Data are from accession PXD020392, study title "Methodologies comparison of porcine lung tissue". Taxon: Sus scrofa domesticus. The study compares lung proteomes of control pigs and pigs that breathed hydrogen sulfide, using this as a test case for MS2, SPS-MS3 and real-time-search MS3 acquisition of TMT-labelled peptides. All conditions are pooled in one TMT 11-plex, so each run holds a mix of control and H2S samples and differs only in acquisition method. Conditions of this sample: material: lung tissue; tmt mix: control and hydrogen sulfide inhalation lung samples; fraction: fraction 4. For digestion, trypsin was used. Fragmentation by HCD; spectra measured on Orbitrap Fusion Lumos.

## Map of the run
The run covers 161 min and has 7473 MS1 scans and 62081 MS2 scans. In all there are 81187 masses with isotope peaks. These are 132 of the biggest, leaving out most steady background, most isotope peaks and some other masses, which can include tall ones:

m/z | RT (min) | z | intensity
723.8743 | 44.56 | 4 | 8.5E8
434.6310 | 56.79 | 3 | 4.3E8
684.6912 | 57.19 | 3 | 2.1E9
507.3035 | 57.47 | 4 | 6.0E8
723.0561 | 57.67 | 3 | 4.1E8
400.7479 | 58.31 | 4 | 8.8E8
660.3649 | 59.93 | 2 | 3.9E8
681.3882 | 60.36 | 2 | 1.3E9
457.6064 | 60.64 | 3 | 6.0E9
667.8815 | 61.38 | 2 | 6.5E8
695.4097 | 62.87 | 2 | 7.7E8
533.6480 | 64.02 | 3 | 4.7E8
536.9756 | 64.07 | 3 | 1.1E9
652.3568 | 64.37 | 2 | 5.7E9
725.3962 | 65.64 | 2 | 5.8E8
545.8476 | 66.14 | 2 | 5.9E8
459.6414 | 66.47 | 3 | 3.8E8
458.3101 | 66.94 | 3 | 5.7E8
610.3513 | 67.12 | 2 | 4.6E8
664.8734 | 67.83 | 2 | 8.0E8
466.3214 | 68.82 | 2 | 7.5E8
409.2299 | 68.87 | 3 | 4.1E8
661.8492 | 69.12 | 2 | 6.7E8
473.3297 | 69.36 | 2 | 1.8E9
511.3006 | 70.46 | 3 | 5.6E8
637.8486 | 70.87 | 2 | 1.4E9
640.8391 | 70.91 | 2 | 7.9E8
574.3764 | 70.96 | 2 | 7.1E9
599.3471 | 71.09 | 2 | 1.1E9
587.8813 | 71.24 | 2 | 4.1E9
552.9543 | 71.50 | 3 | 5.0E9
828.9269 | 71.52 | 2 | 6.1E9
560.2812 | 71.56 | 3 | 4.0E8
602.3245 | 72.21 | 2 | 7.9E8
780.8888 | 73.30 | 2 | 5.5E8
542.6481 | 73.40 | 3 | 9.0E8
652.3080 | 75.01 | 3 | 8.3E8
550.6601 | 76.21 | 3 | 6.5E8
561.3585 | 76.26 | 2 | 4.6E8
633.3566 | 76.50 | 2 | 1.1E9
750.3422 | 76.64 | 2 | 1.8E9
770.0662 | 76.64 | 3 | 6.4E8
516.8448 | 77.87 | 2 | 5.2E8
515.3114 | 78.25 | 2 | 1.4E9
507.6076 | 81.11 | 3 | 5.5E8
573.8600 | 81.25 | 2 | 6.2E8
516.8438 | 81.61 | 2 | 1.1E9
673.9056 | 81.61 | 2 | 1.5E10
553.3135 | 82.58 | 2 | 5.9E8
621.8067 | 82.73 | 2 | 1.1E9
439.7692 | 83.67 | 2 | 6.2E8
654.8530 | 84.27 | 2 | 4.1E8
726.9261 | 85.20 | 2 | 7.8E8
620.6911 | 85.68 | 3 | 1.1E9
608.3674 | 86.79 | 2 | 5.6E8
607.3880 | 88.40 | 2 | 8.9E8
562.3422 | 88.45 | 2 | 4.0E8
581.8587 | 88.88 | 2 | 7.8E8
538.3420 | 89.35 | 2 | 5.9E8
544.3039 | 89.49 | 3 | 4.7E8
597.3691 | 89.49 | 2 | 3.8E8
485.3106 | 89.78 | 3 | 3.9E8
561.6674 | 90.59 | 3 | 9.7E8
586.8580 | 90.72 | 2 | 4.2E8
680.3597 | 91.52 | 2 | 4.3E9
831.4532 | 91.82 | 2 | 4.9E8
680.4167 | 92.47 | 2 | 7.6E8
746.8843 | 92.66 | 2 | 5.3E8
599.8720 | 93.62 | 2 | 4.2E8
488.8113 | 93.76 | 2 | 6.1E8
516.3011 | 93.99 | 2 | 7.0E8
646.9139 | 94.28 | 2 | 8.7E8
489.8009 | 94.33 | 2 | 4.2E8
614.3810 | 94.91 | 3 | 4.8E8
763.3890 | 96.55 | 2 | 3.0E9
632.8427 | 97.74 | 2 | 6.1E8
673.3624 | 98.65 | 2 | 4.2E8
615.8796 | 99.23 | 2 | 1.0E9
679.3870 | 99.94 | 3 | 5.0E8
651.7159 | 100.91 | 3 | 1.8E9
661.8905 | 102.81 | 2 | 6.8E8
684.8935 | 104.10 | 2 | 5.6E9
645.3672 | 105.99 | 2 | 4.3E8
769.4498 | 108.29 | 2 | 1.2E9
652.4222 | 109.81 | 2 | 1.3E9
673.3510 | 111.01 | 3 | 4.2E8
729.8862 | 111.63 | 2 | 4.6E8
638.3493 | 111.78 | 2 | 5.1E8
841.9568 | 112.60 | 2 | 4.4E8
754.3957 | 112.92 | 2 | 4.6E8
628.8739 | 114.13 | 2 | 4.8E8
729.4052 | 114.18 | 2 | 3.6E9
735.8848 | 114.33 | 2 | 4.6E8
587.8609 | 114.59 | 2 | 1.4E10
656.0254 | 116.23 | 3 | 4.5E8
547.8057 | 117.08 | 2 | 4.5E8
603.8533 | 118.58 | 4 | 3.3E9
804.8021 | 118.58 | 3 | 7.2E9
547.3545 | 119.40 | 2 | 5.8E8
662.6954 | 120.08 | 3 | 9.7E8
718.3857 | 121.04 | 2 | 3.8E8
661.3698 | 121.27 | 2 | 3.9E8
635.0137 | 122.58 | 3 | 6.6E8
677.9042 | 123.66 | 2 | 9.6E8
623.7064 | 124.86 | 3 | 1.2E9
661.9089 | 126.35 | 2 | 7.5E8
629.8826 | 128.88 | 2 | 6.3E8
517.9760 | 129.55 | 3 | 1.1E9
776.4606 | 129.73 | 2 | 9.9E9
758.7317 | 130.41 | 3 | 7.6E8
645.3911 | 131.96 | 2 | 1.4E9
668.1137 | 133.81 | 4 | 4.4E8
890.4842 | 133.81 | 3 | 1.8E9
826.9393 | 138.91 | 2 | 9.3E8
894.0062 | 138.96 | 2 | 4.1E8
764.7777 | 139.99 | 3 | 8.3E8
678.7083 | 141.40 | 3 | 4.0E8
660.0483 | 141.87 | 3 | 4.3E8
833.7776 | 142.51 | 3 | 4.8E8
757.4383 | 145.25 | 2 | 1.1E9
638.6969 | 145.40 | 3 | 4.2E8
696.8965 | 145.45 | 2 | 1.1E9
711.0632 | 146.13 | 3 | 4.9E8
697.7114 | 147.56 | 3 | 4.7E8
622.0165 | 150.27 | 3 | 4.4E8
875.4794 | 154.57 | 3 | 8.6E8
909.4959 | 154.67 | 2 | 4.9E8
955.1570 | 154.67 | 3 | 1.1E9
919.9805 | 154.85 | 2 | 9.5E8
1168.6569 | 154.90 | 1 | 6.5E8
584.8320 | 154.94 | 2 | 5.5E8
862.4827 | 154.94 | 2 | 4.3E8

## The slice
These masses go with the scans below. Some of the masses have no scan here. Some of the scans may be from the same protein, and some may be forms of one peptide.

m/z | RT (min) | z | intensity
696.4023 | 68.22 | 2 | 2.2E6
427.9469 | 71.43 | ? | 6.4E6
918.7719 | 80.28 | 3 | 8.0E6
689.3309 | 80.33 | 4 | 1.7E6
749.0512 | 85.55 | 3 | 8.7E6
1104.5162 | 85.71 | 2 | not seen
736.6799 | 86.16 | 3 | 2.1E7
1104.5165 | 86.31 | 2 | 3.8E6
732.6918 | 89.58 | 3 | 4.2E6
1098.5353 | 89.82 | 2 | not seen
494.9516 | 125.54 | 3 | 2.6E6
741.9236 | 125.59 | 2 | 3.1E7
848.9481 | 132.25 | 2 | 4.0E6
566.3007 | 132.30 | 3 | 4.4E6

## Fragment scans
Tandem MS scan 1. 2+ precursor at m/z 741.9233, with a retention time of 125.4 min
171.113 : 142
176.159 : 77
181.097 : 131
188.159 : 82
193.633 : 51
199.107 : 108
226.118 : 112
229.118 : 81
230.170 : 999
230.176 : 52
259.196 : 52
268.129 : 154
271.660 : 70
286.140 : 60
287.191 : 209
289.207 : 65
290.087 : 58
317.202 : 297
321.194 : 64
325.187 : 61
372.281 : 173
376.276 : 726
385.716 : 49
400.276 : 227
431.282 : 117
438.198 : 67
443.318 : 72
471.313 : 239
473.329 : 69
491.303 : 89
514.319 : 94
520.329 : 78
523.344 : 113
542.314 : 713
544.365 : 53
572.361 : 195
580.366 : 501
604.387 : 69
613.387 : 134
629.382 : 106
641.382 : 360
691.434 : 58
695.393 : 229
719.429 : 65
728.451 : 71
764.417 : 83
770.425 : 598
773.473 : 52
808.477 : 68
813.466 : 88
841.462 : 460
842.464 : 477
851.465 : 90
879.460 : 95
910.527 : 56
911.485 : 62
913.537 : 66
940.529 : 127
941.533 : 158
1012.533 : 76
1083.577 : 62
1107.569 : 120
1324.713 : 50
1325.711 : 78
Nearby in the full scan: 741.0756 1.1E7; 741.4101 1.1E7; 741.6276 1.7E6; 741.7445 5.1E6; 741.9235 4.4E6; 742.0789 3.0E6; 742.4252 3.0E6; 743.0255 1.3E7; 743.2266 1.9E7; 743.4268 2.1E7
Peaks accounted for:
230.17,intact tag
259.20,a1
287.19,b1
372.28,a2
376.28,y1
400.28,b2
443.32,a3
471.31,b3
491.30,y2
544.37,a4
572.36,b4
604.39,y3
691.43,a5
719.43,b5
764.42,y4
851.47,a6
879.46,b6
911.49,y5
1012.53,y6
1083.58,y7
1107.57,b8
Sequence: [+229.1629]-GLATFC[+57.0215]LDK[+229.1629] (high, 99%)
Another precursor seems to contribute: [+229.1629]-SPQVEAVPTSSTLDGFK[+229.1629] [z=3] - y2 523.34, b3 542.31, y3 580.37, b4 641.38, y4 695.39, b5 770.43, y5 808.48, b6 841.46, b7 940.53

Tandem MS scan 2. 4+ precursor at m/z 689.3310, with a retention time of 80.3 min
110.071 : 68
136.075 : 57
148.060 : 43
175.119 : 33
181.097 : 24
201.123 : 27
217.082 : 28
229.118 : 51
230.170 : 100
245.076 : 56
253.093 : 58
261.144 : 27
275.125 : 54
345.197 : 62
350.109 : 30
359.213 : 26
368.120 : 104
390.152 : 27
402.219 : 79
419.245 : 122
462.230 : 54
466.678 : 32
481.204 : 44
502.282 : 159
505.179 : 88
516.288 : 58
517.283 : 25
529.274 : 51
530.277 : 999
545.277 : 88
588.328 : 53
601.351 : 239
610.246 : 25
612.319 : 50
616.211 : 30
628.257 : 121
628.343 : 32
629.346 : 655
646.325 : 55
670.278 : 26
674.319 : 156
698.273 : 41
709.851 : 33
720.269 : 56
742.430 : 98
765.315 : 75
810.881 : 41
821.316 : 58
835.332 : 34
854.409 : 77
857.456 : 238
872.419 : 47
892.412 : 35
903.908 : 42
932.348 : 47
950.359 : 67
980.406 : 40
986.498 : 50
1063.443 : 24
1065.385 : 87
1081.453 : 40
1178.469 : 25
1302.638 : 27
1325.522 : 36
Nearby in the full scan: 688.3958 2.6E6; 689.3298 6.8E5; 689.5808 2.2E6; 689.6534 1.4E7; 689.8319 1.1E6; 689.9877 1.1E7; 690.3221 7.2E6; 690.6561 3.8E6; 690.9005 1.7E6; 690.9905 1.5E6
Peaks accounted for:
136.08,Imm-Y
175.12,y1
230.17,intact tag
359.21,b1
462.23,y4
516.29,y7^2
517.28,a3
545.28,b3
646.33,a4
674.32,b4
709.85,y10^2
810.88,y12^2
854.41,b6-H2O
872.42,b6
892.41,y13^2
Sequence: [+229.1629]-EGEEPTVYSDEEEPK[+229.1629]DESAR (fairly high, 90%)

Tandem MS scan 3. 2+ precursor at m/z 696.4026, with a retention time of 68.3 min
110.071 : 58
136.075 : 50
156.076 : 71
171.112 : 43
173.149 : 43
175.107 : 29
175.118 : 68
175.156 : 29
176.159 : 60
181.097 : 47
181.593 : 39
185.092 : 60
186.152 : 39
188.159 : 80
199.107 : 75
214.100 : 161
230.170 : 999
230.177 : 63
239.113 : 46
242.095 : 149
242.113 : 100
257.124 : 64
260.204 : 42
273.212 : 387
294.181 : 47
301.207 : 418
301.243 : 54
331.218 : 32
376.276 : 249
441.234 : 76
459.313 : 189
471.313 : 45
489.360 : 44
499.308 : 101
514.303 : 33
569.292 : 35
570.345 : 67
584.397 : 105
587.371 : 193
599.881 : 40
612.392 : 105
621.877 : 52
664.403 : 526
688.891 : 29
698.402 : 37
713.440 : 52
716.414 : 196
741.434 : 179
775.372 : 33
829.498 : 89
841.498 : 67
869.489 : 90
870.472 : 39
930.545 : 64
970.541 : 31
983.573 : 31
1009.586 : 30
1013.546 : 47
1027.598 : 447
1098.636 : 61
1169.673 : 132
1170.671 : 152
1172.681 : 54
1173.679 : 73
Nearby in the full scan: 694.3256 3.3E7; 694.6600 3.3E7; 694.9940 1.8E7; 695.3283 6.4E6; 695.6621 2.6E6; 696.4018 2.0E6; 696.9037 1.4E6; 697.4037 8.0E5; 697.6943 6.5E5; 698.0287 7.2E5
Peaks accounted for:
230.17,intact tag
273.21,a1
301.21,b1
376.28,y1
441.23,int PTIE
459.31,y2-CH4SO
471.31,a3
499.31,b3
569.29,int PTIEQ
584.40,a4
587.37,y3-CH4SO
612.39,b4
664.40,prec-CH4SO^2
713.44,a5
716.41,y4-CH4SO
741.43,b5
829.50,y5-CH4SO
841.50,a6
869.49,b6
930.55,y6-CH4SO
1027.60,y7-CH4SO
Sequence: [+229.1629]-APTIEQM[+15.9949]K[+229.1629] (high, 99%)

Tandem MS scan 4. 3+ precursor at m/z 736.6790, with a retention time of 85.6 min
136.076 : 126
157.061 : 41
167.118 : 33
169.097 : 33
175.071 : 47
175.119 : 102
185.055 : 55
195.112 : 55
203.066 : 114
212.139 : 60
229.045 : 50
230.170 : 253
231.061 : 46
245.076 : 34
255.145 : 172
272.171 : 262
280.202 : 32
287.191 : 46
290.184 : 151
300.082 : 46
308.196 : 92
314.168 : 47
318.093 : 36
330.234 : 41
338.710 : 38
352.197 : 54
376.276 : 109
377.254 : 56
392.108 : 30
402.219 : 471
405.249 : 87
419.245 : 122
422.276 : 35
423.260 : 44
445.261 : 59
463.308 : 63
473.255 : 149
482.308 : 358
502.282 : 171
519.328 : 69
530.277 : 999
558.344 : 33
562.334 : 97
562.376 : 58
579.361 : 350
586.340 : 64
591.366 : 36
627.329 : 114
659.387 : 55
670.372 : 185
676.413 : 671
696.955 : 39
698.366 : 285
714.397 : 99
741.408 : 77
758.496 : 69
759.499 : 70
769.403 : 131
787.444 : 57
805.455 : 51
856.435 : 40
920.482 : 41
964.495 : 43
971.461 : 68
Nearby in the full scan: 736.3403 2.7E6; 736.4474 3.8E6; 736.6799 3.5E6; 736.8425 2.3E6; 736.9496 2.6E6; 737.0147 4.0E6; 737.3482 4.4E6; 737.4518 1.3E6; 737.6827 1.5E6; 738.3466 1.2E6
Peaks accounted for:
167.12,int PP-CO
169.10,int PA
175.07,int SD-CO
175.12,y1
185.06,int SD-H2O
195.11,int PP
203.07,int SD
230.17,intact tag
231.06,int DD
245.08,int DE
255.15,y2-NH3
272.17,y2
287.19,b1
290.18,y5^2
300.08,int DSD-H2O
308.20,int PPL
318.09,int DSD
338.71,y6^2
402.22,b2
405.25,int PPPL
482.31,y4
502.28,a3
530.28,b3
562.33,y5-NH3
579.36,y5
627.33,b4
659.39,y6-NH3
670.37,a5
676.41,y6
698.37,b5
741.41,a6
769.40,b6
787.44,y7-H2O
805.46,y7
856.44,b7
920.48,y8
971.46,b8
Sequence: [+229.1629]-GDQPAASDSDDDEPPPLPR (high, 99%)
Another precursor seems to contribute: [+229.1629]-GGEIQPVSVK[+229.1629] [z=2] - y1 376.28, b3 473.26, y3 562.38, b4 586.34, b5 714.40, y5 758.50

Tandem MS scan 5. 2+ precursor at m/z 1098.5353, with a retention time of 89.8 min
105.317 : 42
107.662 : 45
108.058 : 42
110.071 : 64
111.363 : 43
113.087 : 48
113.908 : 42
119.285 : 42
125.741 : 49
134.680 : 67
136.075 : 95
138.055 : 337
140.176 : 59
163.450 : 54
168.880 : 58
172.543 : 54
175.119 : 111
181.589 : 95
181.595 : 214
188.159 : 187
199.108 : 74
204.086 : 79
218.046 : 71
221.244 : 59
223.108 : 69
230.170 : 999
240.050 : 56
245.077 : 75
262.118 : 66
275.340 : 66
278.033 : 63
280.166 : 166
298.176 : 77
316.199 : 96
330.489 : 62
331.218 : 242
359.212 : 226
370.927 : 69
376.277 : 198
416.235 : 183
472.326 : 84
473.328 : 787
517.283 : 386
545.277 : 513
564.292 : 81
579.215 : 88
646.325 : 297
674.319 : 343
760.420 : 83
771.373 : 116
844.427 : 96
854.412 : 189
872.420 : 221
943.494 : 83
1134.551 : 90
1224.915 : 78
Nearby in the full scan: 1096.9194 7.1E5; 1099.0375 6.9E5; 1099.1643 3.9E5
Compared with scan 2, the neutral mass is about 558.24 Da lighter. The peaks in common include that scan's b1, b3, b4 and b6.
Peaks accounted for:
136.08,Imm-Y
199.11,int PT
230.17,intact tag
245.08,int DE
280.17,int PTV-H2O
298.18,int PTV
331.22,a1
359.21,b1
376.28,y1
416.24,b2
473.33,y2
517.28,a3
545.28,b3
646.33,a4
674.32,b4
771.37,b5
844.43,a6
854.41,b6-H2O
872.42,b6
1134.55,b8
Sequence: [+229.1629]-EGEEPTVYSDEEEPK[+229.1629] (high, 99%)

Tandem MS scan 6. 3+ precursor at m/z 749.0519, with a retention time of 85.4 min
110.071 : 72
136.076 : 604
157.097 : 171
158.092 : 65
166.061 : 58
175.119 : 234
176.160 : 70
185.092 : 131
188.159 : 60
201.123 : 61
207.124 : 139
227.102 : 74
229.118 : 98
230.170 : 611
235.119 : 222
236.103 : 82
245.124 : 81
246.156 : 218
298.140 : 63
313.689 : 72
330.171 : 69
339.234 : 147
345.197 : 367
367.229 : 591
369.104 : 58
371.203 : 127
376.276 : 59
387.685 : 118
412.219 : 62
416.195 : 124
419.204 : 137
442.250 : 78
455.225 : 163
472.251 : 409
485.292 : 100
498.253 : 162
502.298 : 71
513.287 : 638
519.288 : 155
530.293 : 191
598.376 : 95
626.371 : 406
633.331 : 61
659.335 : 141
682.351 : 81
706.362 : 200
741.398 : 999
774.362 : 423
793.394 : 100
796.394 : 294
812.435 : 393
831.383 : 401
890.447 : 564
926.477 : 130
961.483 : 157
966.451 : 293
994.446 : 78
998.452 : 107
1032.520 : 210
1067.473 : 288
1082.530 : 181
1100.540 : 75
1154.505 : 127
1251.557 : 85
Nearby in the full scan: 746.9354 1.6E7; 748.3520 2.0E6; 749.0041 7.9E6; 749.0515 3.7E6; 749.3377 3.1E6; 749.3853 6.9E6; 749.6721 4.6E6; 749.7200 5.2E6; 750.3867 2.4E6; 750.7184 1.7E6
Peaks accounted for:
110.07,Imm-H
157.10,int PS-CO
158.09,y1-NH3
175.12,y1
185.09,int PS
201.12,int SL
207.12,int PH-CO
227.10,int PE
229.12,int LD
230.17,intact tag
235.12,int PH
246.16,y2
298.14,int PEA
345.20,b1
419.20,int PSPH
442.25,b2
455.23,y4-NH3
472.25,y4
485.29,a3
513.29,b3
598.38,a4
626.37,b4
706.36,y6
741.40,b5
793.39,y7
812.44,b6
890.45,y8
926.48,b7
961.48,y9
1032.52,y10
1082.53,b9-H2O
1100.54,b9
Sequence: [+229.1629]-DPALDANSSLAAPSPHPEAR (high, 99%)

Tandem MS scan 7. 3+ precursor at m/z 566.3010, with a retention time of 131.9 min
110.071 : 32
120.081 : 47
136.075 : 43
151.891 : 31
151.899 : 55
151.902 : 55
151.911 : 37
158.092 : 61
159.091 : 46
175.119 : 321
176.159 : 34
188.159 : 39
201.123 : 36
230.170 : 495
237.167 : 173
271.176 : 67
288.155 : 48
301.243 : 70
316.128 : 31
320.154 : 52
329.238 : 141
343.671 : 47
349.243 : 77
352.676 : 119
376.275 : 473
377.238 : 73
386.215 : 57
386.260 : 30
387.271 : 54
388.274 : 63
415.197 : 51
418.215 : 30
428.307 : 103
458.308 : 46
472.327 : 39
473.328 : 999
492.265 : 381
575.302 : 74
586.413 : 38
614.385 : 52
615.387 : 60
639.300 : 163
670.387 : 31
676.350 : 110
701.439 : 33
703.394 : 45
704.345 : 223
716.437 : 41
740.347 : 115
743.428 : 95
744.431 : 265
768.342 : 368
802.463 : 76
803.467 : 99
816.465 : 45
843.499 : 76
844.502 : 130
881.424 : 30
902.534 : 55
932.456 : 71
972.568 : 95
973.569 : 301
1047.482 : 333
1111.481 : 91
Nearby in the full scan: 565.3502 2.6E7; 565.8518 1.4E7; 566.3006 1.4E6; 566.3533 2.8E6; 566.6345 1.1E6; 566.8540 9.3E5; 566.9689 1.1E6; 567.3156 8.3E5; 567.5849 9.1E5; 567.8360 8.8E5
Peaks accounted for:
120.08,Imm-F
230.17,intact tag
237.17,y2^2
349.24,a1
376.28,y1
377.24,b1
473.33,y2
492.27,b2
575.30,b3-CH4SO
586.41,y3
639.30,b3
701.44,y4
704.35,b4-CH4SO
740.35,a4
768.34,b4
816.47,y5
881.42,b5
932.46,b6-CH4SO
1047.48,b7-CH4SO
1111.48,b7
Sequence: [+229.1629]-FDM[+15.9949]ELDDLPK[+229.1629] (high, 99%)

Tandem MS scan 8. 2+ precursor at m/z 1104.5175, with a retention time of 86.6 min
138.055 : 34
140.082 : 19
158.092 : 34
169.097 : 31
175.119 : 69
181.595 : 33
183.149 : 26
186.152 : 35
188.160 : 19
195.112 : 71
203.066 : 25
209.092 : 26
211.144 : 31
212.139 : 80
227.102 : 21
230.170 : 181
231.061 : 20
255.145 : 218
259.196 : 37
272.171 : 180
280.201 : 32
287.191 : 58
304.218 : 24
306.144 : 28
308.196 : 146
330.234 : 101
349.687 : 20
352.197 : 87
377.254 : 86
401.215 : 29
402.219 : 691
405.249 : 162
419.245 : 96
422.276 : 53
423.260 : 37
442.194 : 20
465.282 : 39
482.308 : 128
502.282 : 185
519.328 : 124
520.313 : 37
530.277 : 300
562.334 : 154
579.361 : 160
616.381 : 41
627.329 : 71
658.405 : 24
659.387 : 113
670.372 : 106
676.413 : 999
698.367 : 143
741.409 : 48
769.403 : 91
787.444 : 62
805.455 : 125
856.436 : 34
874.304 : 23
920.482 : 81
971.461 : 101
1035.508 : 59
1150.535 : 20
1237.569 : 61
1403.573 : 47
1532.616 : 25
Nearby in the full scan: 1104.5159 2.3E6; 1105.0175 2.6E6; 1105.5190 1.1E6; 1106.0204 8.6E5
The same neutral mass as scan 4, in a different charge state. Shared peaks include scan 4's b8, y1, y2, y4, y5, y6, y7 and y8.
Peaks accounted for:
158.09,y1-NH3
169.10,int PA
175.12,y1
183.15,int PL-CO
195.11,int PP
203.07,int SD
209.09,int EP-H2O
211.14,int PL
227.10,int EP
230.17,intact tag
231.06,int DD
255.15,y2-NH3
259.20,a1
272.17,y2
287.19,b1
308.20,int PPL
402.22,b2
405.25,int PPPL
442.19,int PAASD
465.28,y4-NH3
482.31,y4
502.28,a3
530.28,b3
562.33,y5-NH3
579.36,y5
627.33,b4
659.39,y6-NH3
670.37,a5
676.41,y6
698.37,b5
741.41,a6
769.40,b6
787.44,y7-H2O
805.46,y7
856.44,b7
920.48,y8
971.46,b8
1035.51,y9
1150.54,y10
1237.57,y11
1403.57,b12
1532.62,b13
Sequence: [+229.1629]-GDQPAASDSDDDEPPPLPR (high, 99%)

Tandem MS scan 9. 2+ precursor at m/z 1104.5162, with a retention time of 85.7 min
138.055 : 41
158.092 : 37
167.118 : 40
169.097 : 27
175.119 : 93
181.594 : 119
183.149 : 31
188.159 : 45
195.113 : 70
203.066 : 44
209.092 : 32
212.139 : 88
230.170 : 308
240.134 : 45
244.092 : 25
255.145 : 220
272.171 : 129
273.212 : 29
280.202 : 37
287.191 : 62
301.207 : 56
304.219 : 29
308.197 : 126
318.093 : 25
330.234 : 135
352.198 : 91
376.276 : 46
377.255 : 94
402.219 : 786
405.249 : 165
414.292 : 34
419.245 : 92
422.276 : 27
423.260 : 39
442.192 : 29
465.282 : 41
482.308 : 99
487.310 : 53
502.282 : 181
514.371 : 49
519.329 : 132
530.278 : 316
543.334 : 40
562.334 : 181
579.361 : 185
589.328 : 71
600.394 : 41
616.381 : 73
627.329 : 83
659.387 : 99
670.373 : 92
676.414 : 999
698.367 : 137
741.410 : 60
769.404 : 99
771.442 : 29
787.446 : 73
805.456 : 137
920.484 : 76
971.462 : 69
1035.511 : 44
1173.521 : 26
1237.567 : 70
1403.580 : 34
Same precursor as scan 8. The peaks in common include that scan's y2, y4, y5, y6, y7, y8, y9 and y11.
Peaks accounted for:
158.09,y1-NH3
167.12,int PP-CO
169.10,int PA
175.12,y1
195.11,int PP
203.07,int SD
230.17,intact tag
240.13,int PAA
244.09,int DQ
255.15,y2-NH3
272.17,y2
287.19,b1
308.20,int PPL
318.09,int DSD
402.22,b2
405.25,int PPPL
442.19,int PAASD
465.28,y4-NH3
482.31,y4
502.28,a3
530.28,b3
562.33,y5-NH3
579.36,y5
627.33,b4
659.39,y6-NH3
670.37,a5
676.41,y6
698.37,b5
741.41,a6
769.40,b6
787.45,y7-H2O
805.46,y7
920.48,y8
971.46,b8
1035.51,y9
1173.52,b10
1237.57,y11
1403.58,b12
Sequence: [+229.1629]-GDQPAASDSDDDEPPPLPR (high, 99%)

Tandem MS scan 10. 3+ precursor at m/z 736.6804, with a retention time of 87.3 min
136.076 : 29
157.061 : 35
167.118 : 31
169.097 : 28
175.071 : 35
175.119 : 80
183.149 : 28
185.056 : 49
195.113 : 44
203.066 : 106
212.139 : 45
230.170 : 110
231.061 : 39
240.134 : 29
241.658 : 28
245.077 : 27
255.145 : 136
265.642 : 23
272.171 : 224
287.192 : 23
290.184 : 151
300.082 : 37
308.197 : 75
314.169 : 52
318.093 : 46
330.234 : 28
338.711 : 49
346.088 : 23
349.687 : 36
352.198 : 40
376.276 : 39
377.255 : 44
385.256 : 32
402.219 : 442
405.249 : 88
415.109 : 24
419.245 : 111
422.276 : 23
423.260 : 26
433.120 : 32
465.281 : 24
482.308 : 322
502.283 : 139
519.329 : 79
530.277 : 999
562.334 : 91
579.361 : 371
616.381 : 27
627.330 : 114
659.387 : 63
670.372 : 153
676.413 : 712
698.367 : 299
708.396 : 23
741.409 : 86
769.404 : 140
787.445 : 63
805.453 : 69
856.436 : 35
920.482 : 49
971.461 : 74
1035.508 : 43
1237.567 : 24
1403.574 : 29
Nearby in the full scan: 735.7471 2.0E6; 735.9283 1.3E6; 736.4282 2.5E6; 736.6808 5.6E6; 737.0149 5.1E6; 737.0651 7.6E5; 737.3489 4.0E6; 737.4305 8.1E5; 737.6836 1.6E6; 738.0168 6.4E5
The same neutral mass as scan 8, at another charge. The peaks in common include that scan's y2, y4, y5, y6, y7, y8, y9 and y11.
Peaks accounted for:
167.12,int PP-CO
169.10,int PA
175.07,int SD-CO
175.12,y1
185.06,int SD-H2O
195.11,int PP
203.07,int SD
230.17,intact tag
231.06,int DD
240.13,int PAA
241.66,y4^2
245.08,int DE
255.15,y2-NH3
272.17,y2
287.19,b1
290.18,y5^2
300.08,int DSD-H2O
308.20,int PPL
318.09,int DSD
338.71,y6^2
346.09,int DDD
385.26,y3
402.22,b2
405.25,int PPPL
433.12,int DSDD
465.28,y4-NH3
482.31,y4
502.28,a3
530.28,b3
562.33,y5-NH3
579.36,y5
627.33,b4
659.39,y6-NH3
670.37,a5
676.41,y6
698.37,b5
741.41,a6
769.40,b6
787.45,y7-H2O
805.45,y7
856.44,b7
920.48,y8
971.46,b8
1035.51,y9
1237.57,y11
1403.57,b12
Sequence: [+229.1629]-GDQPAASDSDDDEPPPLPR (high, 99%)

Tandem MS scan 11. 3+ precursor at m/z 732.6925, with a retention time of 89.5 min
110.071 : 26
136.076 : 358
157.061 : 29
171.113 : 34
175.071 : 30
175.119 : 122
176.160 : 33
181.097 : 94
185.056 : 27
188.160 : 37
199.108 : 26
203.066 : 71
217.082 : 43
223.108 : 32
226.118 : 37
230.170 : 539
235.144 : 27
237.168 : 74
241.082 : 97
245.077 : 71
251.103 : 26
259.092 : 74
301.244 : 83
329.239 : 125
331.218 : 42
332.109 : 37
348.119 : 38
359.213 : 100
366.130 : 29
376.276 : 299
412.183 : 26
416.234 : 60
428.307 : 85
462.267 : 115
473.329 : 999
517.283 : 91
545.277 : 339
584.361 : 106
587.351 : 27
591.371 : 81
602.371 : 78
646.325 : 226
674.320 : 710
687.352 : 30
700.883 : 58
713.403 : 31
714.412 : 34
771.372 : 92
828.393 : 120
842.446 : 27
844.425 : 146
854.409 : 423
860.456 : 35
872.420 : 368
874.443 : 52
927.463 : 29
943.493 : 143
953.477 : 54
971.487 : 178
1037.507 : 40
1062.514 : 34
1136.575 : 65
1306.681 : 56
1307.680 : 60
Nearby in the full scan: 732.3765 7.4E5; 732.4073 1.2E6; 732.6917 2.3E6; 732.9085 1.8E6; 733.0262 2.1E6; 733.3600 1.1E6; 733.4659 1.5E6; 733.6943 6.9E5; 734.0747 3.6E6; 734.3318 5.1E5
The same neutral mass as scan 5, at another charge and at about the same time. Recurring here: scan 5's b1, b2, b3, b4, b5, b6, y1 and y2.
Peaks accounted for:
136.08,Imm-Y
171.11,int PT-CO
175.07,int SD-CO
181.10,int PT-H2O
185.06,int SD-H2O
199.11,int PT
203.07,int SD
217.08,int DE-CO
223.11,int YS-CO
230.17,intact tag
237.17,y2^2
241.08,int EE-H2O
245.08,int DE
251.10,int YS
259.09,int EE
331.22,a1
332.11,int SDE
348.12,int YSD-H2O
359.21,b1
366.13,int YSD
376.28,y1
416.23,b2
473.33,y2
517.28,a3
545.28,b3
584.36,y3-H2O
602.37,y3
646.33,a4
674.32,b4
713.40,y4-H2O
771.37,b5
842.45,y5-H2O
844.43,a6
854.41,b6-H2O
860.46,y5
872.42,b6
943.49,a7
953.48,b7-H2O
971.49,b7
1062.51,y7
Sequence: [+229.1629]-EGEEPTVYSDEEEPK[+229.1629] (high, 99%)

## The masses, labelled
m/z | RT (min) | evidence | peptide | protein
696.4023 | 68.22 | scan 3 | [+229.1629]-APTIEQM[+15.9949]K[+229.1629] | Mitogen-activated protein kinase (A0A4X1V284)
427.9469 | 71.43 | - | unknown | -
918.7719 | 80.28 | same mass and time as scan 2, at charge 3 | [+229.1629]-EGEEPTVYSDEEEPK[+229.1629]DESAR | PGRMC1
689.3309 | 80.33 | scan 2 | [+229.1629]-EGEEPTVYSDEEEPK[+229.1629]DESAR | PGRMC1
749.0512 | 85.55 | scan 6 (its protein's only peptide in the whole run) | [+229.1629]-DPALDANSSLAAPSPHPEAR | LDB3 (rests on one peptide)
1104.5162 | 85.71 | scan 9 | [+229.1629]-GDQPAASDSDDDEPPPLPR | PGRMC1
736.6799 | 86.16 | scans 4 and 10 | [+229.1629]-GDQPAASDSDDDEPPPLPR | PGRMC1
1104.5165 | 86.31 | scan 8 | [+229.1629]-GDQPAASDSDDDEPPPLPR | PGRMC1
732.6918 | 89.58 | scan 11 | [+229.1629]-EGEEPTVYSDEEEPK[+229.1629] | PGRMC1
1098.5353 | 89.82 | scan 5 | [+229.1629]-EGEEPTVYSDEEEPK[+229.1629] | PGRMC1
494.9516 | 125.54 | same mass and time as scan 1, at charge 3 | [+229.1629]-GLATFC[+57.0215]LDK[+229.1629] | PGRMC1
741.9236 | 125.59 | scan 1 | [+229.1629]-GLATFC[+57.0215]LDK[+229.1629] | PGRMC1
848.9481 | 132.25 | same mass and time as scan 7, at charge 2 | [+229.1629]-FDM[+15.9949]ELDDLPK[+229.1629] | Mitogen-activated protein kinase (A0A4X1V284)
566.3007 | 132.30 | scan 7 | [+229.1629]-FDM[+15.9949]ELDDLPK[+229.1629] | Mitogen-activated protein kinase (A0A4X1V284)

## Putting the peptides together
- Scans 1, 2, 4, 5, 8, 9, 10 and 11: 4 peptides of Membrane-associated progesterone receptor component 1 (PGRMC1, Q95250). These scans cover residues 48-66, 123-131 and 172-191 of its 194 residues.
- Scans 3 and 7: 2 peptides of Mitogen-activated protein kinase (A0A4X1V284). These scans cover residues 300-307 and 539-548 of its 568 residues.